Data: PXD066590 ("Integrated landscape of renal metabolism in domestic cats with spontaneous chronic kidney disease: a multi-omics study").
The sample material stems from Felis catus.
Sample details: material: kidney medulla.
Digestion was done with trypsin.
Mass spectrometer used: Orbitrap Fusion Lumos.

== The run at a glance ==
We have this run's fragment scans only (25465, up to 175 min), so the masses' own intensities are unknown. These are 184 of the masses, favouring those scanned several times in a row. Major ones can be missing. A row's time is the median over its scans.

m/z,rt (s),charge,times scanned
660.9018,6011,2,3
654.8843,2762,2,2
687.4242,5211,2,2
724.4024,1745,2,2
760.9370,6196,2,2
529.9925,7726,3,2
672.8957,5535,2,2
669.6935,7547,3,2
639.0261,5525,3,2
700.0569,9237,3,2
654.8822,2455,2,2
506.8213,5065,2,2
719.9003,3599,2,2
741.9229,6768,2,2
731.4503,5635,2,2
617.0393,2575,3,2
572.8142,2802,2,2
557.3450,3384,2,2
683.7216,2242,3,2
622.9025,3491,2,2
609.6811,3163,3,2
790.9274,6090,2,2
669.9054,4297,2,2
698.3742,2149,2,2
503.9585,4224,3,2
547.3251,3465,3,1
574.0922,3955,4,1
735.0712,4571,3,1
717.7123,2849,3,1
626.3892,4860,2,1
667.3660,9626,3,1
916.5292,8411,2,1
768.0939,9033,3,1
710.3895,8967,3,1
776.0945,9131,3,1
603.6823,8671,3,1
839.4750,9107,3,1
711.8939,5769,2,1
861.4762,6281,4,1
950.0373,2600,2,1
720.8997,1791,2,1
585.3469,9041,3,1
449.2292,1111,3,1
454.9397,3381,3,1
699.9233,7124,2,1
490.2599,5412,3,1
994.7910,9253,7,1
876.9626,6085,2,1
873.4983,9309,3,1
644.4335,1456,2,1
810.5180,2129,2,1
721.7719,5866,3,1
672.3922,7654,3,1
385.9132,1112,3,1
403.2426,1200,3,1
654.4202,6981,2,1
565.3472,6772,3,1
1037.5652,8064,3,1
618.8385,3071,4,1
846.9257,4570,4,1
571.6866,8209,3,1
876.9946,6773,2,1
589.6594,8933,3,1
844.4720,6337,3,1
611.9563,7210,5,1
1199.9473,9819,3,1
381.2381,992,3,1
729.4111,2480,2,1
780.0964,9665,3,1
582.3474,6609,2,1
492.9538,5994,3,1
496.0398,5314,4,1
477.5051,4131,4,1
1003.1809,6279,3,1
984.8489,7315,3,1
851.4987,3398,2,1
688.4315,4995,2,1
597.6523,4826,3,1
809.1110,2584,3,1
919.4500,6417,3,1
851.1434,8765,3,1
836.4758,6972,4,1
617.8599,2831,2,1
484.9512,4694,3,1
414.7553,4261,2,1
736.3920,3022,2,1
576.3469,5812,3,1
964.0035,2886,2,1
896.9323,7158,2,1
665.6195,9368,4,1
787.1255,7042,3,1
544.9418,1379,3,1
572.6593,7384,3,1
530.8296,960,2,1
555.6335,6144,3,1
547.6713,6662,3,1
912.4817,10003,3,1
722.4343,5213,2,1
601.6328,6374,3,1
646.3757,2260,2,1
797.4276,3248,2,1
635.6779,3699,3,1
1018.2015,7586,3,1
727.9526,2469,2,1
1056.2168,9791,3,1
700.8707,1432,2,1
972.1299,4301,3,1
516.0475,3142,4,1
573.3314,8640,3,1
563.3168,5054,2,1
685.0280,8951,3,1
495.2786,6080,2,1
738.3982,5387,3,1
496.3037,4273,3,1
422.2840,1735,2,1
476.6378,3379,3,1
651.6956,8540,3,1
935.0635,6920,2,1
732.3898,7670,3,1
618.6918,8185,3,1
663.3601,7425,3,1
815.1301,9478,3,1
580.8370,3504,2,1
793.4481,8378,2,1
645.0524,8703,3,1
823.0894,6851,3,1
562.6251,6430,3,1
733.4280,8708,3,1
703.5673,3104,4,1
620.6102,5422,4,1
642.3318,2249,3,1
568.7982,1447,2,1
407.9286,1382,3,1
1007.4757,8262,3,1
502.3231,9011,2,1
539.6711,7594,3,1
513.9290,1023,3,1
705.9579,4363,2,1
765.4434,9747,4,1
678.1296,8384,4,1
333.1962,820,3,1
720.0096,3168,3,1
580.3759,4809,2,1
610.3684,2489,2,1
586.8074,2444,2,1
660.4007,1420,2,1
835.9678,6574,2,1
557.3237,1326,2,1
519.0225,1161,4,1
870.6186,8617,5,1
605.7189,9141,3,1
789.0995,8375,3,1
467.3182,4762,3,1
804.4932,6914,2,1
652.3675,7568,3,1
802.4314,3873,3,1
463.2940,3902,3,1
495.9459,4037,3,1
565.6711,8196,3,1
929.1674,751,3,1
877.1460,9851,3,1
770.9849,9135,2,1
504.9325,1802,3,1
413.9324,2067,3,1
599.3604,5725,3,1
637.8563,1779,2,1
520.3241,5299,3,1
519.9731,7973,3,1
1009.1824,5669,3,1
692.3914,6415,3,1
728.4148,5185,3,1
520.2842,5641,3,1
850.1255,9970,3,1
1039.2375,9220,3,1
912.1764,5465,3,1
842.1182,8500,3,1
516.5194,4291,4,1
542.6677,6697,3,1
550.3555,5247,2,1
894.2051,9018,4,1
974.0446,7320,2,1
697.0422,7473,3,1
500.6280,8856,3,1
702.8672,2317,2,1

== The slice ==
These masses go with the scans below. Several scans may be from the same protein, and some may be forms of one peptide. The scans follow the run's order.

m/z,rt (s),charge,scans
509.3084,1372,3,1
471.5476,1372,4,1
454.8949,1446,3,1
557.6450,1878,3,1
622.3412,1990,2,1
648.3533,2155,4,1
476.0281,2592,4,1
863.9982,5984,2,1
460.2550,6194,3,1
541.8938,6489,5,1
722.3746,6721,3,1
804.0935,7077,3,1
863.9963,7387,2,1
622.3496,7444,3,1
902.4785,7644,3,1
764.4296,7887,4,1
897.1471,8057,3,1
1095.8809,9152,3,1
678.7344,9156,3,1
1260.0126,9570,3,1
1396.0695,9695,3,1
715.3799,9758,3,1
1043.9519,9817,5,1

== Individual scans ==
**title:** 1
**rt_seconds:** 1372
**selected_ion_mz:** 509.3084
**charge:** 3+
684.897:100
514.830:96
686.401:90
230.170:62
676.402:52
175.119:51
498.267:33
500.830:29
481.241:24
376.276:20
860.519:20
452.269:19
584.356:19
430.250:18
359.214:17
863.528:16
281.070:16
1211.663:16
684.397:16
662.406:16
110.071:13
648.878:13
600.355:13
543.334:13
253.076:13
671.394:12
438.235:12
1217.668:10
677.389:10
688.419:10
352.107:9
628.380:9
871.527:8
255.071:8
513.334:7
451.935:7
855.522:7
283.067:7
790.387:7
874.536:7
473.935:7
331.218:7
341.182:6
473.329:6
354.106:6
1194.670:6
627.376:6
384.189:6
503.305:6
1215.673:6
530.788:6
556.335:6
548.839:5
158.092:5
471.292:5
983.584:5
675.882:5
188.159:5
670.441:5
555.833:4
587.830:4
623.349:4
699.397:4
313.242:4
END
Sequences that fit:
- (tmt)-EAIQK(tmt)PPER [high]
Source protein: IgA constant region (A0A291NGR8)
Peak identities: 175.119: y1, 498.267: y4, 855.522: y5, 983.584: y6, 548.839: y7^2, 584.356: y8^2, 359.214: b1, 430.250: b2, 543.334: b3, 671.394: b4, 514.830: b5^2, 676.402: b8^2, 158.092: y1-17, 384.189: y3-17, 481.241: y4-17, 331.218: a1, 503.305: p-18^3, 670.441: AIQK(tmt) internal, 230.170: intact tag

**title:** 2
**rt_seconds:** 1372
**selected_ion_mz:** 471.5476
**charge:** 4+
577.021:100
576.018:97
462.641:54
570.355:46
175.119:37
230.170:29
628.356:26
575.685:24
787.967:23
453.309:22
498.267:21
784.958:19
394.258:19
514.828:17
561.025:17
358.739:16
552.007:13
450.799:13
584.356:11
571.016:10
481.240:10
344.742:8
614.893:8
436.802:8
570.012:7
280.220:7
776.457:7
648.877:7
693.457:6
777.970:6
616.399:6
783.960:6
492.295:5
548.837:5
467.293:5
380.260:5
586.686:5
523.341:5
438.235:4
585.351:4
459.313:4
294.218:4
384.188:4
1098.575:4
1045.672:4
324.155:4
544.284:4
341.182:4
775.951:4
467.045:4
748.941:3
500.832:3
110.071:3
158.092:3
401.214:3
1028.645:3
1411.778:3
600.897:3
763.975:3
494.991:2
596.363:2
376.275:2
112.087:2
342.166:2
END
Compared with scan 1, the neutral mass is about 357.26 Da heavier. The peaks in common include that scan's y1, y4, y7^2 and y8^2. Moved by the same mass, divided by the ion's charge: that scan's b4 to 1028.645 (b5 here), b5^2 to 693.457 (b6^2 here).
Sequences that fit:
- (tmt)-K(tmt)EAIQK(tmt)PPER [high]
Source protein: IgA constant region (A0A291NGR8)
Peak identities: 175.119: y1, 401.214: y3, 498.267: y4, 492.295: y6^2, 548.837: y7^2, 584.356: y8^2, 648.877: y9^2, 294.218: b1^2, 358.739: b2^2, 394.258: b3^2, 450.799: b4^2, 1028.645: b5, 514.828: b5^2, 693.457: b6^2, 462.641: b6^3, 494.991: b7^3, 570.355: b9^3, 158.092: y1-17, 384.188: y3-17, 481.240: y4-17, 467.045: p-18^4, 467.293: p-17^4, 324.155: PPE internal, 112.087: immonium R-17, 230.170: intact tag

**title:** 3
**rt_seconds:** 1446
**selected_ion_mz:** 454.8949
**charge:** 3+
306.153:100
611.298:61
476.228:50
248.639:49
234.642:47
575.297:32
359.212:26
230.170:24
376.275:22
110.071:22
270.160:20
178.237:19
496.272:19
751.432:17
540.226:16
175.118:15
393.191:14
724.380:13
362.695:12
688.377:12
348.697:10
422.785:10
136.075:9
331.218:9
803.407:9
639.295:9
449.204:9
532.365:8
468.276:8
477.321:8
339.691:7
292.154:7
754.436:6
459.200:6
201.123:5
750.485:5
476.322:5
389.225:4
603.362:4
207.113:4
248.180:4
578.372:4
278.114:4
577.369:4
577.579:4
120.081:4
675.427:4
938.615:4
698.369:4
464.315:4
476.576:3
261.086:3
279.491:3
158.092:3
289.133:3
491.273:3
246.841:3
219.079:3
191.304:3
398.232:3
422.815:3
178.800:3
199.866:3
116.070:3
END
Sequences that fit:
- (tmt)-EHDLVM(ox)SMR [fairly high]
- (tmt)-EHDLVMSM(ox)R [very low]
Source protein: Fatty acid synthase (FASN, A0ABI7YDG3)
Peak identities, taking the likeliest candidate: 175.118: y1, 393.191: y3, 540.226: y4, 639.295: y5, 359.212: b1, 496.272: b2, 248.639: b2^2, 611.298: b3, 306.153: b3^2, 724.380: b4, 362.695: b4^2, 158.092: y1-17, 289.133: y2-17, 476.228: y4-64, 575.297: y5-64, 688.377: y6-64, 803.407: y7-64, 331.218: a1, 468.276: a2, 219.079: SM internal, 110.071: immonium H, 230.170: intact tag

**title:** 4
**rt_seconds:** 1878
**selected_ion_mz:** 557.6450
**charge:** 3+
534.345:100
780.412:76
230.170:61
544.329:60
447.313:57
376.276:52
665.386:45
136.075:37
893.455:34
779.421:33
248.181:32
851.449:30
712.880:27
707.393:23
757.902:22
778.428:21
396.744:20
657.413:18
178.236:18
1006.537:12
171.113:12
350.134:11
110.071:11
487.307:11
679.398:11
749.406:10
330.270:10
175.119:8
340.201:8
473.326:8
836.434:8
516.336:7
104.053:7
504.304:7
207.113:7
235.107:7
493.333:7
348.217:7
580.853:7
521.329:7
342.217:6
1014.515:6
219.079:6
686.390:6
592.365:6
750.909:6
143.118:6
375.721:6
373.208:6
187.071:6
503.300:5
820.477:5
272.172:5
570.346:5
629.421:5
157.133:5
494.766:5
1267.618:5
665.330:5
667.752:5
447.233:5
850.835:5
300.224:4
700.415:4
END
Sequences that fit:
- IGEK(tmt)YADMSAK(tmt) [high]
Source protein: ATP synthase peripheral stalk subunit OSCP, mitochondrial (ATP5PO, A0ABI7YNG7)
Peak identities: 376.276: y1, 447.313: y2, 534.345: y3, 665.386: y4, 780.412: y5, 851.449: y6, 1014.515: y7, 686.390: y8^2, 750.909: y9^2, 779.421: y10^2, 171.113: b2, 657.413: b4, 820.477: b5, 1006.537: b7, 516.336: y3-18, 494.766: b7-18^2, 143.118: a2, 629.421: a4, 187.071: GE internal, 207.113: YA-28 internal, 219.079: MS internal, 235.107: YA internal, 350.134: YAD internal, 487.307: EK(tmt) internal, 493.333: K(tmt)Y-28 internal, 521.329: K(tmt)Y internal, 544.329: GEK(tmt) internal, 592.365: K(tmt)YA internal, 707.393: GEK(tmt)Y internal, 104.053: immonium M, 136.075: immonium Y, 230.170: intact tag

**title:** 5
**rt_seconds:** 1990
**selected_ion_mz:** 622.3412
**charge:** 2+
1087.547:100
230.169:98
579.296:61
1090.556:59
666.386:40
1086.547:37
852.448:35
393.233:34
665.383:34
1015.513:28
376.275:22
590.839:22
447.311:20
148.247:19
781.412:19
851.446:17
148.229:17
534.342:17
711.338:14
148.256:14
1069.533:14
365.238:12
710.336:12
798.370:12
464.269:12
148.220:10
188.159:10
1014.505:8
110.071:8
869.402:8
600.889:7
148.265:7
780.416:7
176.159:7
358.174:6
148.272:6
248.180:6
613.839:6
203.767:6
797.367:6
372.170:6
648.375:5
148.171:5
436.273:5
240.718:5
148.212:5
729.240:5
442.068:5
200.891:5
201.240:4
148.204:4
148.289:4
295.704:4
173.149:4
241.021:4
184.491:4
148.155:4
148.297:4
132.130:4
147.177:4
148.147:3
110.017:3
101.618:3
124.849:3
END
Against scan 4, this peptide measures about 427.25 Da lighter. The peaks in common include that scan's y1, y2, y3, y4, y5 and y6. Shifted by that mass: scan 4's b5 to 393.233 (b1 here), b7 to 579.296 (b3 here).
Sequences that fit:
- (tmt)-YADMSAK(tmt) [high]
Source protein: ATP synthase peripheral stalk subunit OSCP, mitochondrial (ATP5PO, A0ABI7YNG7)
Peak identities: 376.275: y1, 447.311: y2, 534.342: y3, 665.383: y4, 780.416: y5, 851.446: y6, 393.233: b1, 464.269: b2, 579.296: b3, 710.336: b4, 797.367: b5, 365.238: a1, 436.273: a2, 230.169: intact tag

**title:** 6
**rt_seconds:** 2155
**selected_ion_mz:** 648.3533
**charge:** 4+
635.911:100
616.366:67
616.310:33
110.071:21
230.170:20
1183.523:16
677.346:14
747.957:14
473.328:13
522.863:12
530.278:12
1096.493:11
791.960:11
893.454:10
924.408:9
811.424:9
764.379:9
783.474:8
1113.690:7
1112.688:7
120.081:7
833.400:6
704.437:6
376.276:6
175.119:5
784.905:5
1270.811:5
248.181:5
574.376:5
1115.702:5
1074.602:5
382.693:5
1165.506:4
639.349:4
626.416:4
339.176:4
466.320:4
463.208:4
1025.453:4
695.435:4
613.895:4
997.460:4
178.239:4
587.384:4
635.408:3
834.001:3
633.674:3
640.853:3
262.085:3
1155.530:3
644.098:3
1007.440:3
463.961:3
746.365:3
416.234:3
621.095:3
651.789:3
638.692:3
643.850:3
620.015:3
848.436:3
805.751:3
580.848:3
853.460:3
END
Sequences that fit:
- (tmt)-GENFSC(cam)TASHPELK(tmt)TPK(tmt) [high]
Source protein: IgA constant region (A0A291NGR8)
Peak identities: 376.276: y1, 473.328: y2, 574.376: y3, 466.320: y4^2, 522.863: y5^2, 587.384: y6^2, 1270.811: y7, 635.911: y7^2, 704.437: y8^2, 747.957: y9^2, 783.474: y10^2, 834.001: y11^2, 638.692: y13^3, 416.234: b2, 530.278: b3, 677.346: b4, 764.379: b5, 924.408: b6, 1025.453: b7, 1096.493: b8, 1183.523: b9, 695.435: y8-18^2, 746.365: b5-18, 1007.440: b7-18, 1165.506: b9-18, 651.789: b10-18^2, 997.460: a7, 1155.530: a9, 643.850: p-18^4, 644.098: p-17^4, 262.085: C(cam)T internal, 110.071: immonium H, 120.081: immonium F, 230.170: intact tag

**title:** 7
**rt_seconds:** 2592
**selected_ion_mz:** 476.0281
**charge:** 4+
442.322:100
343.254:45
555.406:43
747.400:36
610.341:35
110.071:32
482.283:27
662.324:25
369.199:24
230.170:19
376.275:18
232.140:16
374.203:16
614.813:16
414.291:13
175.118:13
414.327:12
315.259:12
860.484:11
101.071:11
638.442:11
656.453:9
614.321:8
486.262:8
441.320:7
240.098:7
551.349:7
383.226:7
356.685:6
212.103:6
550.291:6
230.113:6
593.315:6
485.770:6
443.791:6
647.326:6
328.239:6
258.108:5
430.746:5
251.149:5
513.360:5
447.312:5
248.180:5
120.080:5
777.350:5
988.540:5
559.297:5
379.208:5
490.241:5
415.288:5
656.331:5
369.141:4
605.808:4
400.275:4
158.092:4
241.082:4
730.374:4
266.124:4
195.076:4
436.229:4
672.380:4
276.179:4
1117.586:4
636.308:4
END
Sequences that fit:
- (tmt)-LVLTQEQLHQLHGR [high]
Source protein: Dynactin subunit 1 (DCTN1, A0ABI7Y8T0)
Peak identities: 175.118: y1, 232.140: y2, 369.199: y3, 482.283: y4, 610.341: y5, 747.400: y6, 374.203: y6^2, 860.484: y7, 430.746: y7^2, 988.540: y8, 1117.586: y9, 559.297: y9^2, 343.254: b1, 442.322: b2, 555.406: b3, 656.453: b4, 158.092: y1-17, 593.315: y5-17, 730.374: y6-17, 486.262: y8-17^2, 550.291: y9-18^2, 614.321: y10-18^2, 614.813: y10-17^2, 638.442: b4-18, 315.259: a1, 414.327: a2, 212.103: TQ-18 internal, 230.113: TQ internal, 240.098: QE-18 internal, 251.149: LH internal, 258.108: QE internal, 266.124: HQ internal, 379.208: QLH internal, 436.229: QLHG internal, 101.071: immonium Q, 110.071: immonium H, 230.170: intact tag

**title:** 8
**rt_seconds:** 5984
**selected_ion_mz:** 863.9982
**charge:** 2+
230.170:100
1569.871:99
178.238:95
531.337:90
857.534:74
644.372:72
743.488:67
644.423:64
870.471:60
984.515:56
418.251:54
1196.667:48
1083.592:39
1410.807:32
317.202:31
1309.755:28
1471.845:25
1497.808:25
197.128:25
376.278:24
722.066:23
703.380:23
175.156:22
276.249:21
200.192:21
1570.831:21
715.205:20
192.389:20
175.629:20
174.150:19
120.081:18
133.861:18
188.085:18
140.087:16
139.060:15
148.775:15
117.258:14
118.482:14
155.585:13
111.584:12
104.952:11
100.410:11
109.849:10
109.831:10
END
Sequences that fit:
- (tmt)-STLLVNPEGPTLTR [high]
Source protein: Fatty acid synthase (FASN, A0ABI7YDG3)
Peak identities: 644.372: y6, 870.471: y8, 984.515: y9, 1083.592: y10, 1196.667: y11, 1309.755: y12, 1410.807: y13, 317.202: b1, 418.251: b2, 531.337: b3, 644.423: b4, 743.488: b5, 857.534: b6, 230.170: intact tag

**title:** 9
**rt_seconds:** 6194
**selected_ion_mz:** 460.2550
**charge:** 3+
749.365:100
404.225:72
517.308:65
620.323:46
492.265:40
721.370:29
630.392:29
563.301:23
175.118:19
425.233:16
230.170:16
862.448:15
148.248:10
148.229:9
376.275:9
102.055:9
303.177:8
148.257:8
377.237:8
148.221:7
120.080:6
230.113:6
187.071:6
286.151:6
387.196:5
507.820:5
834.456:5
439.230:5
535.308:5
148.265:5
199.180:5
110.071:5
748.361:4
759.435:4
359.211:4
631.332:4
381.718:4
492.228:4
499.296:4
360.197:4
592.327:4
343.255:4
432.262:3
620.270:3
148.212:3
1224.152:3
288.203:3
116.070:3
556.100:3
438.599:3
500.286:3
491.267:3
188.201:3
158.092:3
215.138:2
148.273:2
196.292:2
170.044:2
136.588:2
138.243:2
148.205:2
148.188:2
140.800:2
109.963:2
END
Sequences that fit:
- (tmt)-FDAGELITQR [high]
Source protein: Prohibitin (PHB, A8WA76)
Peak identities: 175.118: y1, 303.177: y2, 404.225: y3, 517.308: y4, 630.392: y5, 759.435: y6, 377.237: b1, 492.265: b2, 563.301: b3, 620.323: b4, 749.365: b5, 862.448: b6, 158.092: y1-17, 286.151: y2-17, 387.196: y3-17, 499.296: y4-18, 500.286: y4-17, 535.308: a3, 592.327: a4, 721.370: a5, 834.456: a6, 187.071: DA internal, 215.138: IT internal, 230.113: TQ internal, 102.055: immonium E, 120.080: immonium F, 230.170: intact tag

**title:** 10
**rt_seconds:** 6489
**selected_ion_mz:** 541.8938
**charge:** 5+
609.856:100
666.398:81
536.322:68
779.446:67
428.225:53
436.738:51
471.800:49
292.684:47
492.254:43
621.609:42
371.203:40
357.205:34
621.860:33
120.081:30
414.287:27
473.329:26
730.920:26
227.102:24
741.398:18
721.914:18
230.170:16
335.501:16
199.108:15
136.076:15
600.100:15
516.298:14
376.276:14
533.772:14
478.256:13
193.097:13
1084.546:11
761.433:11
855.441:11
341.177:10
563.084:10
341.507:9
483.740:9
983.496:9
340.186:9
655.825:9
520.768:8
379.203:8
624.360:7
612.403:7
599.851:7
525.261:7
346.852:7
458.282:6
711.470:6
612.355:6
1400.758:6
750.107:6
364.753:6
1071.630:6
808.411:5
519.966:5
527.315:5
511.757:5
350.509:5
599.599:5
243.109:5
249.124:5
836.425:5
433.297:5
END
Sequences that fit:
- (tmt)-DAM(ox)LENQTPELFEDVVRPK(tmt) [fairly high]
Source protein: Fatty acid synthase (FASN, A0ABI7YDG3)
Peak identities: 376.276: y1, 473.329: y2, 364.753: y4^2, 414.287: y5^2, 471.800: y6^2, 1071.630: y7, 536.322: y7^2, 609.856: y8^2, 666.398: y9^2, 730.920: y10^2, 779.446: y11^2, 519.966: y11^3, 612.403: y3-17, 711.470: y4-17, 527.315: y7-18^2, 721.914: y10-18^2, 612.355: b4-64, 741.398: b5-64, 855.441: b6-64, 983.496: b7-64, 1084.546: b8-64, 199.108: TP internal, 227.102: PE internal, 243.109: NQ internal, 340.186: PEL internal, 120.081: immonium F, 230.170: intact tag

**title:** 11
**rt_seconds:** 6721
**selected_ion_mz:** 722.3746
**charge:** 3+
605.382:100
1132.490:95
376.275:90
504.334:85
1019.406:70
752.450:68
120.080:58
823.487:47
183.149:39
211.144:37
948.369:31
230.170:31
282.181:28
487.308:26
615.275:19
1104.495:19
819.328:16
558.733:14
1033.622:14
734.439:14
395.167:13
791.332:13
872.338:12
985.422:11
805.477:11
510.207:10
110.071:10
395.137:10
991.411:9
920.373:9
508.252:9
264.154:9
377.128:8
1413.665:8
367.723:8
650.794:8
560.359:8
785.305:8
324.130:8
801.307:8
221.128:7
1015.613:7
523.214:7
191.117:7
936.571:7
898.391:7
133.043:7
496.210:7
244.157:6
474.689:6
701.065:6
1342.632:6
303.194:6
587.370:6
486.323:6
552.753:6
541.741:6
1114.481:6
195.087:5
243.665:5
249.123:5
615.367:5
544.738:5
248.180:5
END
Sequences that fit:
- FSC(cam)MVGHEALPLAFTQK(tmt) [high]
Source protein: IgA constant region (A0A291NGR8)
Peak identities: 376.275: y1, 504.334: y2, 605.382: y3, 303.194: y3^2, 752.450: y4, 823.487: y5, 936.571: y6, 1033.622: y7, 395.137: b3, 819.328: b7, 948.369: b8, 474.689: b8^2, 1019.406: b9, 510.207: b9^2, 1132.490: b10, 615.275: b11^2, 1342.632: b12, 1413.665: b13, 486.323: y2-18, 487.308: y2-17, 244.157: y2-17^2, 587.370: y3-18, 734.439: y4-18, 367.723: y4-18^2, 805.477: y5-18, 1015.613: y7-18, 377.128: b3-18, 1114.481: b10-18, 791.332: a7, 920.373: a8, 991.411: a9, 1104.495: a10, 183.149: LP-28 internal, 195.087: GH internal, 211.144: LP internal, 221.128: FT-28 internal, 249.123: FT internal, 282.181: ALP internal, 324.130: GHE internal, 395.167: GHEA internal, 110.071: immonium H, 120.080: immonium F, 133.043: immonium C(cam), 230.170: intact tag

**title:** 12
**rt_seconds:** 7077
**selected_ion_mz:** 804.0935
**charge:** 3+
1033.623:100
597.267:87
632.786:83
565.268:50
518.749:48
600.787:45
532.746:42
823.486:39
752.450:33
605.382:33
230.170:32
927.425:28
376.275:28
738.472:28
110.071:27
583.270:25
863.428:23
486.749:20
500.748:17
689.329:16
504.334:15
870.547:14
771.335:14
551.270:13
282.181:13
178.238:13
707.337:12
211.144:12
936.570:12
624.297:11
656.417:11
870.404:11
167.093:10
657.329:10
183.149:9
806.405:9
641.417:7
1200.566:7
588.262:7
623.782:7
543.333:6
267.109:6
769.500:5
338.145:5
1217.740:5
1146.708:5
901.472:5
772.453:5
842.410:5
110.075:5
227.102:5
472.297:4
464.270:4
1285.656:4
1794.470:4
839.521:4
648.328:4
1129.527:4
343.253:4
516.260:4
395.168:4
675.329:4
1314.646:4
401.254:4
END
Relative to scan 11, this peptide measures about 245.16 Da heavier. Shared peaks include scan 11's y1, y2, y3, y4, y5, y6 and y7. Moved by the same mass, divided by the ion's charge: scan 11's b8^2 to 597.267, b9^2 to 632.786.
Sequences that fit:
- (tmt)-FSC(cam)M(ox)VGHEALPLAFTQK(tmt) [high]
Source protein: IgA constant region (A0A291NGR8)
Peak identities: 376.275: y1, 504.334: y2, 605.382: y3, 752.450: y4, 823.486: y5, 936.570: y6, 1033.623: y7, 1146.708: y8, 1217.740: y9, 464.270: b2, 624.297: b3, 771.335: b4, 870.404: b5, 927.425: b6, 532.746: b7^2, 597.267: b8^2, 632.786: b9^2, 689.329: b10^2, 707.337: b4-64, 806.405: b5-64, 863.428: b6-64, 1129.527: b8-64, 588.262: b8-18^2, 1200.566: b9-64, 623.782: b9-18^2, 842.410: a5, 183.149: LP-28 internal, 211.144: LP internal, 267.109: HE internal, 282.181: ALP internal, 338.145: HEA internal, 395.168: GHEA internal, 110.071: immonium H, 230.170: intact tag

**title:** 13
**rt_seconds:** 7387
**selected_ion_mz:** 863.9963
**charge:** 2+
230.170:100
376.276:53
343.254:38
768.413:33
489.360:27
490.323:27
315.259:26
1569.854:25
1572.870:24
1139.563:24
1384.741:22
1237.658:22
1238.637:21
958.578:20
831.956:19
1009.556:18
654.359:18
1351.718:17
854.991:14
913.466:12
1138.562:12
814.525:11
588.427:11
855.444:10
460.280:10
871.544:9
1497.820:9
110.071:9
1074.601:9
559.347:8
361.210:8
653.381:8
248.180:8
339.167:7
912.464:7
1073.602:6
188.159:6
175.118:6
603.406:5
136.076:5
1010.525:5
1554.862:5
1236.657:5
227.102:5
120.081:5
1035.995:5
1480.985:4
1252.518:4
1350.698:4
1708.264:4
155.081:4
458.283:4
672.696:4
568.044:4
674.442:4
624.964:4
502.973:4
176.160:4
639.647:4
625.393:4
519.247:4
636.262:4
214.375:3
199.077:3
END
Sequences that fit:
- (tmt)-IFYDSGPEVIK(tmt) with an M+1 precursor [high]
Source protein: Platelet endothelial cell adhesion molecule (PECAM1, A0ABI7ZV61)
Peak identities: 376.276: y1, 489.360: y2, 588.427: y3, 814.525: y5, 871.544: y6, 958.578: y7, 1073.602: y8, 1236.657: y9, 343.254: b1, 490.323: b2, 653.381: b3, 768.413: b4, 855.444: b5, 912.464: b6, 1138.562: b8, 315.259: a1, 625.393: a3, 155.081: GP internal, 227.102: PE internal, 120.081: immonium F, 136.076: immonium Y, 230.170: intact tag, 913.466: b6+i, 1074.601: y8+i, 1139.563: b8+i, 1237.658: y9+i

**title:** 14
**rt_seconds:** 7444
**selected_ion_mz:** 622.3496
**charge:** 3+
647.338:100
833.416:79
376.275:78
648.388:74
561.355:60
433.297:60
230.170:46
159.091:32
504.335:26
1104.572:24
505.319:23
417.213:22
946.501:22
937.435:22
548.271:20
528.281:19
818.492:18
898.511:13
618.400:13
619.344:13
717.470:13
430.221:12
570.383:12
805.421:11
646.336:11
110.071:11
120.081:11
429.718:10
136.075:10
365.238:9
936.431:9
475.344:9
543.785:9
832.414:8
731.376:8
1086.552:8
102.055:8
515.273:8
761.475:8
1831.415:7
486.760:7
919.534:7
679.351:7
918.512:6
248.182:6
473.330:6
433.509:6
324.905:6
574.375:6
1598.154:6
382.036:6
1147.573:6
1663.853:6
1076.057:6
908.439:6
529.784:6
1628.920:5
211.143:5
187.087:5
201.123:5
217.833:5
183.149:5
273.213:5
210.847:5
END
Sequences that fit:
- (tmt)-GC(cam)TVWLTGLSGAGK(tmt) [high]
Source protein: 3'-phosphoadenosine 5'-phosphosulfate synthase 2 (PAPSS2, A0ABI7WD07)
Peak identities: 376.275: y1, 433.297: y2, 504.335: y3, 561.355: y4, 648.388: y5, 761.475: y6, 818.492: y7, 919.534: y8, 548.271: b3, 647.338: b4, 833.416: b5, 946.501: b6, 1104.572: b8, 1086.552: b8-18, 619.344: a4, 805.421: a5, 918.512: a6, 201.123: TV internal, 159.091: immonium W, 230.170: intact tag

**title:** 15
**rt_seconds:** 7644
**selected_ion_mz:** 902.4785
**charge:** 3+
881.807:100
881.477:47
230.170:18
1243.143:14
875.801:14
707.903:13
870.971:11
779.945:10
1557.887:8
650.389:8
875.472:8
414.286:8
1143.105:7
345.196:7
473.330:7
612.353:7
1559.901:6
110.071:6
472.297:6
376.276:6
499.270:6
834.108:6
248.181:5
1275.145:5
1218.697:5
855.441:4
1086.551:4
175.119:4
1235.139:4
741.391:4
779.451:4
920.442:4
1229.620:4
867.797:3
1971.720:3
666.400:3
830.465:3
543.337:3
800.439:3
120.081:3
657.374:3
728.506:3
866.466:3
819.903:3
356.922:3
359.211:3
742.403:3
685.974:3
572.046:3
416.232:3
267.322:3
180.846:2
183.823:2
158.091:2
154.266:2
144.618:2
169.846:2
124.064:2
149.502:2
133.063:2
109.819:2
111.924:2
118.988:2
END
The same neutral mass as scan 10, in a different charge state, but 19 min later. Shared peaks include that scan's y1, y2, y5^2, y9^2 and y11^2.
Sequences that fit:
- (tmt)-DAM(ox)LENQTPELFEDVVRPK(tmt) [fairly high]
Source protein: Fatty acid synthase (FASN, A0ABI7YDG3)
Peak identities: 376.276: y1, 473.330: y2, 728.506: y4, 414.286: y5^2, 1218.697: y8, 666.400: y9^2, 1557.887: y11, 779.451: y11^2, 345.196: b1, 416.232: b2, 499.270: b3-64, 612.353: b4-64, 855.441: b6-64, 120.081: immonium F, 230.170: intact tag

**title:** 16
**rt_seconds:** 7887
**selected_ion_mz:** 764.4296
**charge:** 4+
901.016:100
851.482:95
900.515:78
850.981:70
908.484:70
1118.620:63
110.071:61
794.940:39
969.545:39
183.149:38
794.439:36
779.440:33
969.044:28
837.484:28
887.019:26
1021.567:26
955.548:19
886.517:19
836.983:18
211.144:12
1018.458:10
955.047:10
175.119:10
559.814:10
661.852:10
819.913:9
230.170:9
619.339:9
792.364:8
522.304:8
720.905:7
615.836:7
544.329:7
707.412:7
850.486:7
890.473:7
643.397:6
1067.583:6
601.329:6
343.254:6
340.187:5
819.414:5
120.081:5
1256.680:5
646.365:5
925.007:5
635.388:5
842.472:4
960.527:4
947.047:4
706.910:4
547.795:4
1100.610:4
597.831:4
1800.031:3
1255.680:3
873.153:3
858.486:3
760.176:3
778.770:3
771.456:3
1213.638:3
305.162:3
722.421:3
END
Sequences that fit:
- (tmt)-LNSVQSSERPLFLVHPIEGSITVFR [high]
Source protein: Fatty acid synthase (FASN, A0ABI7YDG3)
Peak identities: 175.119: y1, 522.304: y4, 635.388: y5, 722.421: y6, 779.440: y7, 908.484: y8, 1021.567: y9, 1118.620: y10, 559.814: y10^2, 1255.680: y11, 343.254: b1, 544.329: b3, 643.397: b4, 771.456: b5, 858.486: b6, 615.836: b9^2, 720.905: b11^2, 794.439: b12^2, 850.981: b13^2, 1800.031: b14, 900.515: b14^2, 969.044: b15^2, 646.365: b15^3, 305.162: y2-17, 890.473: y8-18, 1100.610: y10-18, 619.339: y11-18^2, 1213.638: b9-17, 842.472: b13-17^2, 960.527: b15-17^2, 760.176: p-17^4, 183.149: PL-28 internal, 211.144: PL internal, 340.187: PIE internal, 110.071: immonium H, 120.081: immonium F, 230.170: intact tag, 794.940: b12^2+i, 851.482: b13^2+i, 901.016: b14^2+i, 969.545: b15^2+i, 1256.680: y11+i

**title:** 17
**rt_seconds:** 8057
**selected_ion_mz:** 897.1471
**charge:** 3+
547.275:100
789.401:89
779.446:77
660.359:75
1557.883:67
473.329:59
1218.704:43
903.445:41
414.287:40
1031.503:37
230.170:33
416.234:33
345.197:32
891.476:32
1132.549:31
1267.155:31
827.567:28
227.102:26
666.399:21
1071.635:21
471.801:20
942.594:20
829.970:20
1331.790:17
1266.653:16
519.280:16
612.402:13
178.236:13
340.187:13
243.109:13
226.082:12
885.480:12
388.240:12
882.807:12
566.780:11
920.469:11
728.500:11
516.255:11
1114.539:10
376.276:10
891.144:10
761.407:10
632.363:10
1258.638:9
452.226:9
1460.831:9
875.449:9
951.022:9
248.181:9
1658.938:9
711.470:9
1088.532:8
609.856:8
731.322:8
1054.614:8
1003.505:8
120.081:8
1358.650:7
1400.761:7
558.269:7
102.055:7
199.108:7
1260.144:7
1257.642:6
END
Compared with scan 15, the neutral mass is about 15.99 Da lighter. The peaks in common include that scan's y1, y2, y4, y5^2, y8, y9^2, y11 and y11^2.
Sequences that fit:
- (tmt)-DAMLENQTPELFEDVVRPK(tmt) [high]
Source protein: Fatty acid synthase (FASN, A0ABI7YDG3)
Peak identities: 376.276: y1, 473.329: y2, 728.500: y4, 827.567: y5, 414.287: y5^2, 942.594: y6, 471.801: y6^2, 1071.635: y7, 1218.704: y8, 609.856: y8^2, 1331.790: y9, 666.399: y9^2, 1460.831: y10, 1557.883: y11, 779.446: y11^2, 1658.938: y12, 829.970: y12^2, 951.022: y14^2, 345.197: b1, 416.234: b2, 547.275: b3, 660.359: b4, 789.401: b5, 903.445: b6, 1031.503: b7, 1132.549: b8, 1358.650: b10, 612.402: y3-17, 711.470: y4-17, 1054.614: y7-17, 885.480: y13-17^2, 1114.539: b8-18, 388.240: a2, 519.280: a3, 632.363: a4, 761.407: a5, 875.449: a6, 1003.505: a7, 891.144: p-18^3, 891.476: p-17^3, 199.108: TP internal, 227.102: PE internal, 243.109: NQ internal, 340.187: PEL internal, 731.322: PELFED internal, 102.055: immonium E, 120.081: immonium F, 230.170: intact tag

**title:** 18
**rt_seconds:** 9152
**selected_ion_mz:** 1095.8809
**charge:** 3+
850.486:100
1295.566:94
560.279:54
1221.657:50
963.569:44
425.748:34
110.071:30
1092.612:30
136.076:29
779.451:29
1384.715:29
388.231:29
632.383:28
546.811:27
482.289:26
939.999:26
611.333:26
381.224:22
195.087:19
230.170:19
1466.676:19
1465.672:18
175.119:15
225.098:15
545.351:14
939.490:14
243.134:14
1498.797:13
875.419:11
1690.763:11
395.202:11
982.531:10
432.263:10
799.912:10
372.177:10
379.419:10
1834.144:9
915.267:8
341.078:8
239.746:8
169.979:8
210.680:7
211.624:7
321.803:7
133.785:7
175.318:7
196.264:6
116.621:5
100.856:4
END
Sequences that fit:
- (tmt)-TTISFALEEYLVSHGIPC(cam)YSLDGDNVR [high]
Source protein: 3'-phosphoadenosine 5'-phosphosulfate synthase 2 (PAPSS2, A0ABI7WD07)
Peak identities: 175.119: y1, 388.231: y3, 560.279: y5, 875.419: y8, 1295.566: y11, 1465.672: y13, 432.263: b2, 545.351: b3, 632.383: b4, 779.451: b5, 850.486: b6, 963.569: b7, 1092.612: b8, 1221.657: b9, 1384.715: b10, 939.490: b15^2, 195.087: HG internal, 225.098: SH internal, 243.134: LE internal, 372.177: LEE internal, 395.202: SHGI internal, 110.071: immonium H, 136.076: immonium Y, 230.170: intact tag, 939.999: b15^2+i, 1466.676: y13+i

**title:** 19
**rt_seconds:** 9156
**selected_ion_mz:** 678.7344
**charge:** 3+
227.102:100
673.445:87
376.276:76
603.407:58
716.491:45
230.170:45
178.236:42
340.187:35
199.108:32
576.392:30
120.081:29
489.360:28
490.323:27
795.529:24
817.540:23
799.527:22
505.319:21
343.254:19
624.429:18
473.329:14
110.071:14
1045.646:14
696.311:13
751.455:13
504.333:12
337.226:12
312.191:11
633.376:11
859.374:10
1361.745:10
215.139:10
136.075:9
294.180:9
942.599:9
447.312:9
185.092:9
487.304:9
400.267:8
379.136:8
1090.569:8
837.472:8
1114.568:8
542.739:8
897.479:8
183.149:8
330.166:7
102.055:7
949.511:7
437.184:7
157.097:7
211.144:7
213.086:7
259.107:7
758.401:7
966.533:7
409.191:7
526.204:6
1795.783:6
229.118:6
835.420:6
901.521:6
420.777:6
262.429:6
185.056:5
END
Sequences that fit:
- (tmt)-IFLITLDNSDPSLK(tmt) [high]
Source protein: Ubiquitin conjugation factor E4 (UBE4A, A0ABI8A8P0)
Peak identities: 376.276: y1, 489.360: y2, 576.392: y3, 673.445: y4, 337.226: y4^2, 343.254: b1, 490.323: b2, 603.407: b3, 716.491: b4, 817.540: b5, 1045.646: b7, 1361.745: b10, 837.472: y13-18^2, 799.527: b5-18, 157.097: PS-28 internal, 185.092: PS internal, 213.086: DP internal, 215.139: IT internal, 229.118: LD internal, 330.166: TLD internal, 120.081: immonium F, 230.170: intact tag

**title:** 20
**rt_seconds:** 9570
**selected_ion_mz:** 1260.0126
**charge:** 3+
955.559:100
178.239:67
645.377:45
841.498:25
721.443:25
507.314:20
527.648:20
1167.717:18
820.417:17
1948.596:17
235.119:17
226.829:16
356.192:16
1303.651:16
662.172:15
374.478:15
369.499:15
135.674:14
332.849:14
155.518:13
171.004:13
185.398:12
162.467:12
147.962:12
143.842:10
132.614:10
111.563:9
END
Sequences that fit:
- (tmt)-TNLSPVSDC(cam)VQQVVELLQEQNIVPHTIMK(tmt) [low]
Source protein: 3'-phosphoadenosine 5'-phosphosulfate synthase 2 (PAPSS2, A0ABI7WD07), if the peptide is right
Peak identities: 507.314: y2, 721.443: y4, 955.559: y6, 1167.717: y8, 645.377: b4, 841.498: b6, 235.119: PH internal, 356.192: VQQ internal

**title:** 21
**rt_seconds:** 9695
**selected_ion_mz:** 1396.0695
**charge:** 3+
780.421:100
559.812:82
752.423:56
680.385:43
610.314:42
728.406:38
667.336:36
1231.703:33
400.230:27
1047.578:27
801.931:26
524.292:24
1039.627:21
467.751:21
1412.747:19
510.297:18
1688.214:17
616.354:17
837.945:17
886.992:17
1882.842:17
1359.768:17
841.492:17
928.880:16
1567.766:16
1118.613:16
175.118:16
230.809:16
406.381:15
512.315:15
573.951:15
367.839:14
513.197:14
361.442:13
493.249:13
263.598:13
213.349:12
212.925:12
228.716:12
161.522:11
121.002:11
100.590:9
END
Sequences that fit:
- (tmt)-QHDGLPGLAIQWGAVGDVGIVLESMGSNDVVIGGTLPQR with an M+1 precursor [fairly high]
Source protein: Fatty acid synthase (FASN, A0ABI7YDG3)
Peak identities: 175.118: y1, 400.230: y3, 728.406: y7, 841.492: y8, 1039.627: y10, 1412.747: y14, 610.314: b3, 667.336: b4, 780.421: b5, 467.751: b7^2, 1047.578: b8, 524.292: b8^2, 1118.613: b9, 559.812: b9^2, 1231.703: b10, 616.354: b10^2, 1359.768: b11, 680.385: b11^2, 801.931: b13^2, 886.992: b15^2, 752.423: a5

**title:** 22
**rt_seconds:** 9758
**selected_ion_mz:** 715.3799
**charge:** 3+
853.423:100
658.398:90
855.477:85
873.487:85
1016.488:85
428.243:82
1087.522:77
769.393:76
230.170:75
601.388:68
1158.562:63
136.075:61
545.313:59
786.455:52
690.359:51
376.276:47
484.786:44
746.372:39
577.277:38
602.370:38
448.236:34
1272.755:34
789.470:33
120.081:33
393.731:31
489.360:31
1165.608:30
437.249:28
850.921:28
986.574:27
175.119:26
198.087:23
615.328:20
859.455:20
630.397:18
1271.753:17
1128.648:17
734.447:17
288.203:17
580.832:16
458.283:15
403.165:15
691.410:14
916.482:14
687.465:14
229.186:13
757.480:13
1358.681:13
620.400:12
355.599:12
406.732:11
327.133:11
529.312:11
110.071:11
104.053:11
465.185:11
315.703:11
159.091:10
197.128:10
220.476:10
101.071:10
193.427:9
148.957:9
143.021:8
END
Sequences that fit:
- (tmt)-LDSIQSLAAYYIEC(cam)IR [high]
Source protein: Fatty acid synthase (FASN, A0ABI7YDG3)
Peak identities: 175.119: y1, 288.203: y2, 448.236: y3, 577.277: y4, 690.359: y5, 853.423: y6, 1016.488: y7, 1087.522: y8, 1158.562: y9, 1358.681: y11, 458.283: b2, 545.313: b3, 658.398: b4, 786.455: b5, 873.487: b6, 986.574: b7, 1128.648: b9, 855.477: b6-18, 327.133: YY internal, 403.165: IEC(cam) internal, 101.071: immonium Q, 136.075: immonium Y, 230.170: intact tag

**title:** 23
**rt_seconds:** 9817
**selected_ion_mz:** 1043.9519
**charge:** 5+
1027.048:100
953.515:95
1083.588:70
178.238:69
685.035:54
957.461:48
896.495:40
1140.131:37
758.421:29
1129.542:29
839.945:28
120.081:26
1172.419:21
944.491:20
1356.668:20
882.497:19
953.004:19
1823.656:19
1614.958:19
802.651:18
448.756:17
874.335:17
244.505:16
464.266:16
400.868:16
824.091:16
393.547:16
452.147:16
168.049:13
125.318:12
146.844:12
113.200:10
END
Sequences that fit: not identified

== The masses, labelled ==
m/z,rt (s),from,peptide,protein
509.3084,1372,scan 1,(tmt)-EAIQK(tmt)PPER,IgA constant region (A0A291NGR8)
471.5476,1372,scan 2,(tmt)-K(tmt)EAIQK(tmt)PPER,IgA constant region (A0A291NGR8)
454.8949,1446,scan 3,(tmt)-EHDLVM(ox)SMR (site uncertain),FASN
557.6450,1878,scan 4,IGEK(tmt)YADMSAK(tmt),ATP5PO
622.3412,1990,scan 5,(tmt)-YADMSAK(tmt),ATP5PO
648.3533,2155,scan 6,(tmt)-GENFSC(cam)TASHPELK(tmt)TPK(tmt),IgA constant region (A0A291NGR8)
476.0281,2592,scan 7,(tmt)-LVLTQEQLHQLHGR,DCTN1
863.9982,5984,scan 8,(tmt)-STLLVNPEGPTLTR,FASN
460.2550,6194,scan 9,(tmt)-FDAGELITQR,PHB
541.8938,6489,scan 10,(tmt)-DAM(ox)LENQTPELFEDVVRPK(tmt),FASN
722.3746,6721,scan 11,FSC(cam)MVGHEALPLAFTQK(tmt),IgA constant region (A0A291NGR8)
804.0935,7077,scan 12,(tmt)-FSC(cam)M(ox)VGHEALPLAFTQK(tmt),IgA constant region (A0A291NGR8)
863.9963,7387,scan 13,(tmt)-IFYDSGPEVIK(tmt) with an M+1 precursor,PECAM1
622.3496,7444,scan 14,(tmt)-GC(cam)TVWLTGLSGAGK(tmt),PAPSS2
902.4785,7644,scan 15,(tmt)-DAM(ox)LENQTPELFEDVVRPK(tmt),FASN
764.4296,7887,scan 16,(tmt)-LNSVQSSERPLFLVHPIEGSITVFR,FASN
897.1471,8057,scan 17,(tmt)-DAMLENQTPELFEDVVRPK(tmt),FASN
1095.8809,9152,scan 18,(tmt)-TTISFALEEYLVSHGIPC(cam)YSLDGDNVR,PAPSS2
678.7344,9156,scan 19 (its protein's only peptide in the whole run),(tmt)-IFLITLDNSDPSLK(tmt),UBE4A (rests on one peptide)
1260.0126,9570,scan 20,(tmt)-TNLSPVSDC(cam)VQQVVELLQEQNIVPHTIMK(tmt) (uncertain),"PAPSS2, if the peptide is right"
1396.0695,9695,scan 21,(tmt)-QHDGLPGLAIQWGAVGDVGIVLESMGSNDVVIGGTLPQR with an M+1 precursor,FASN
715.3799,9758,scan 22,(tmt)-LDSIQSLAAYYIEC(cam)IR,FASN
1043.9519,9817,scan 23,unknown,-

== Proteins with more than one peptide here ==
- Scans 1, 2, 6, 11 and 12: 4 peptides of IgA constant region (A0A291NGR8). These scans cover residues 199-208, 230-246 and 343-359 of its 385 residues.
- Scans 3, 8, 10, 15, 16, 17, 21 and 22: 6 peptides of Fatty acid synthase (FASN, A0ABI7YDG3). These scans cover residues 2132-2150, 2204-2242, 2325-2333, 2376-2414 and 2435-2450 of its 2668 residues.
- Scans 4 and 5: 2 peptides of ATP synthase peripheral stalk subunit OSCP, mitochondrial (ATP5PO, A0ABI7YNG7). These scans cover residues 189-199 of its 214 residues.
- Scans 14 and 18: 2 peptides of 3'-phosphoadenosine 5'-phosphosulfate synthase 2 (PAPSS2, A0ABI7WD07). These scans cover residues 53-93 of its 626 residues. Scan 20 may belong here too.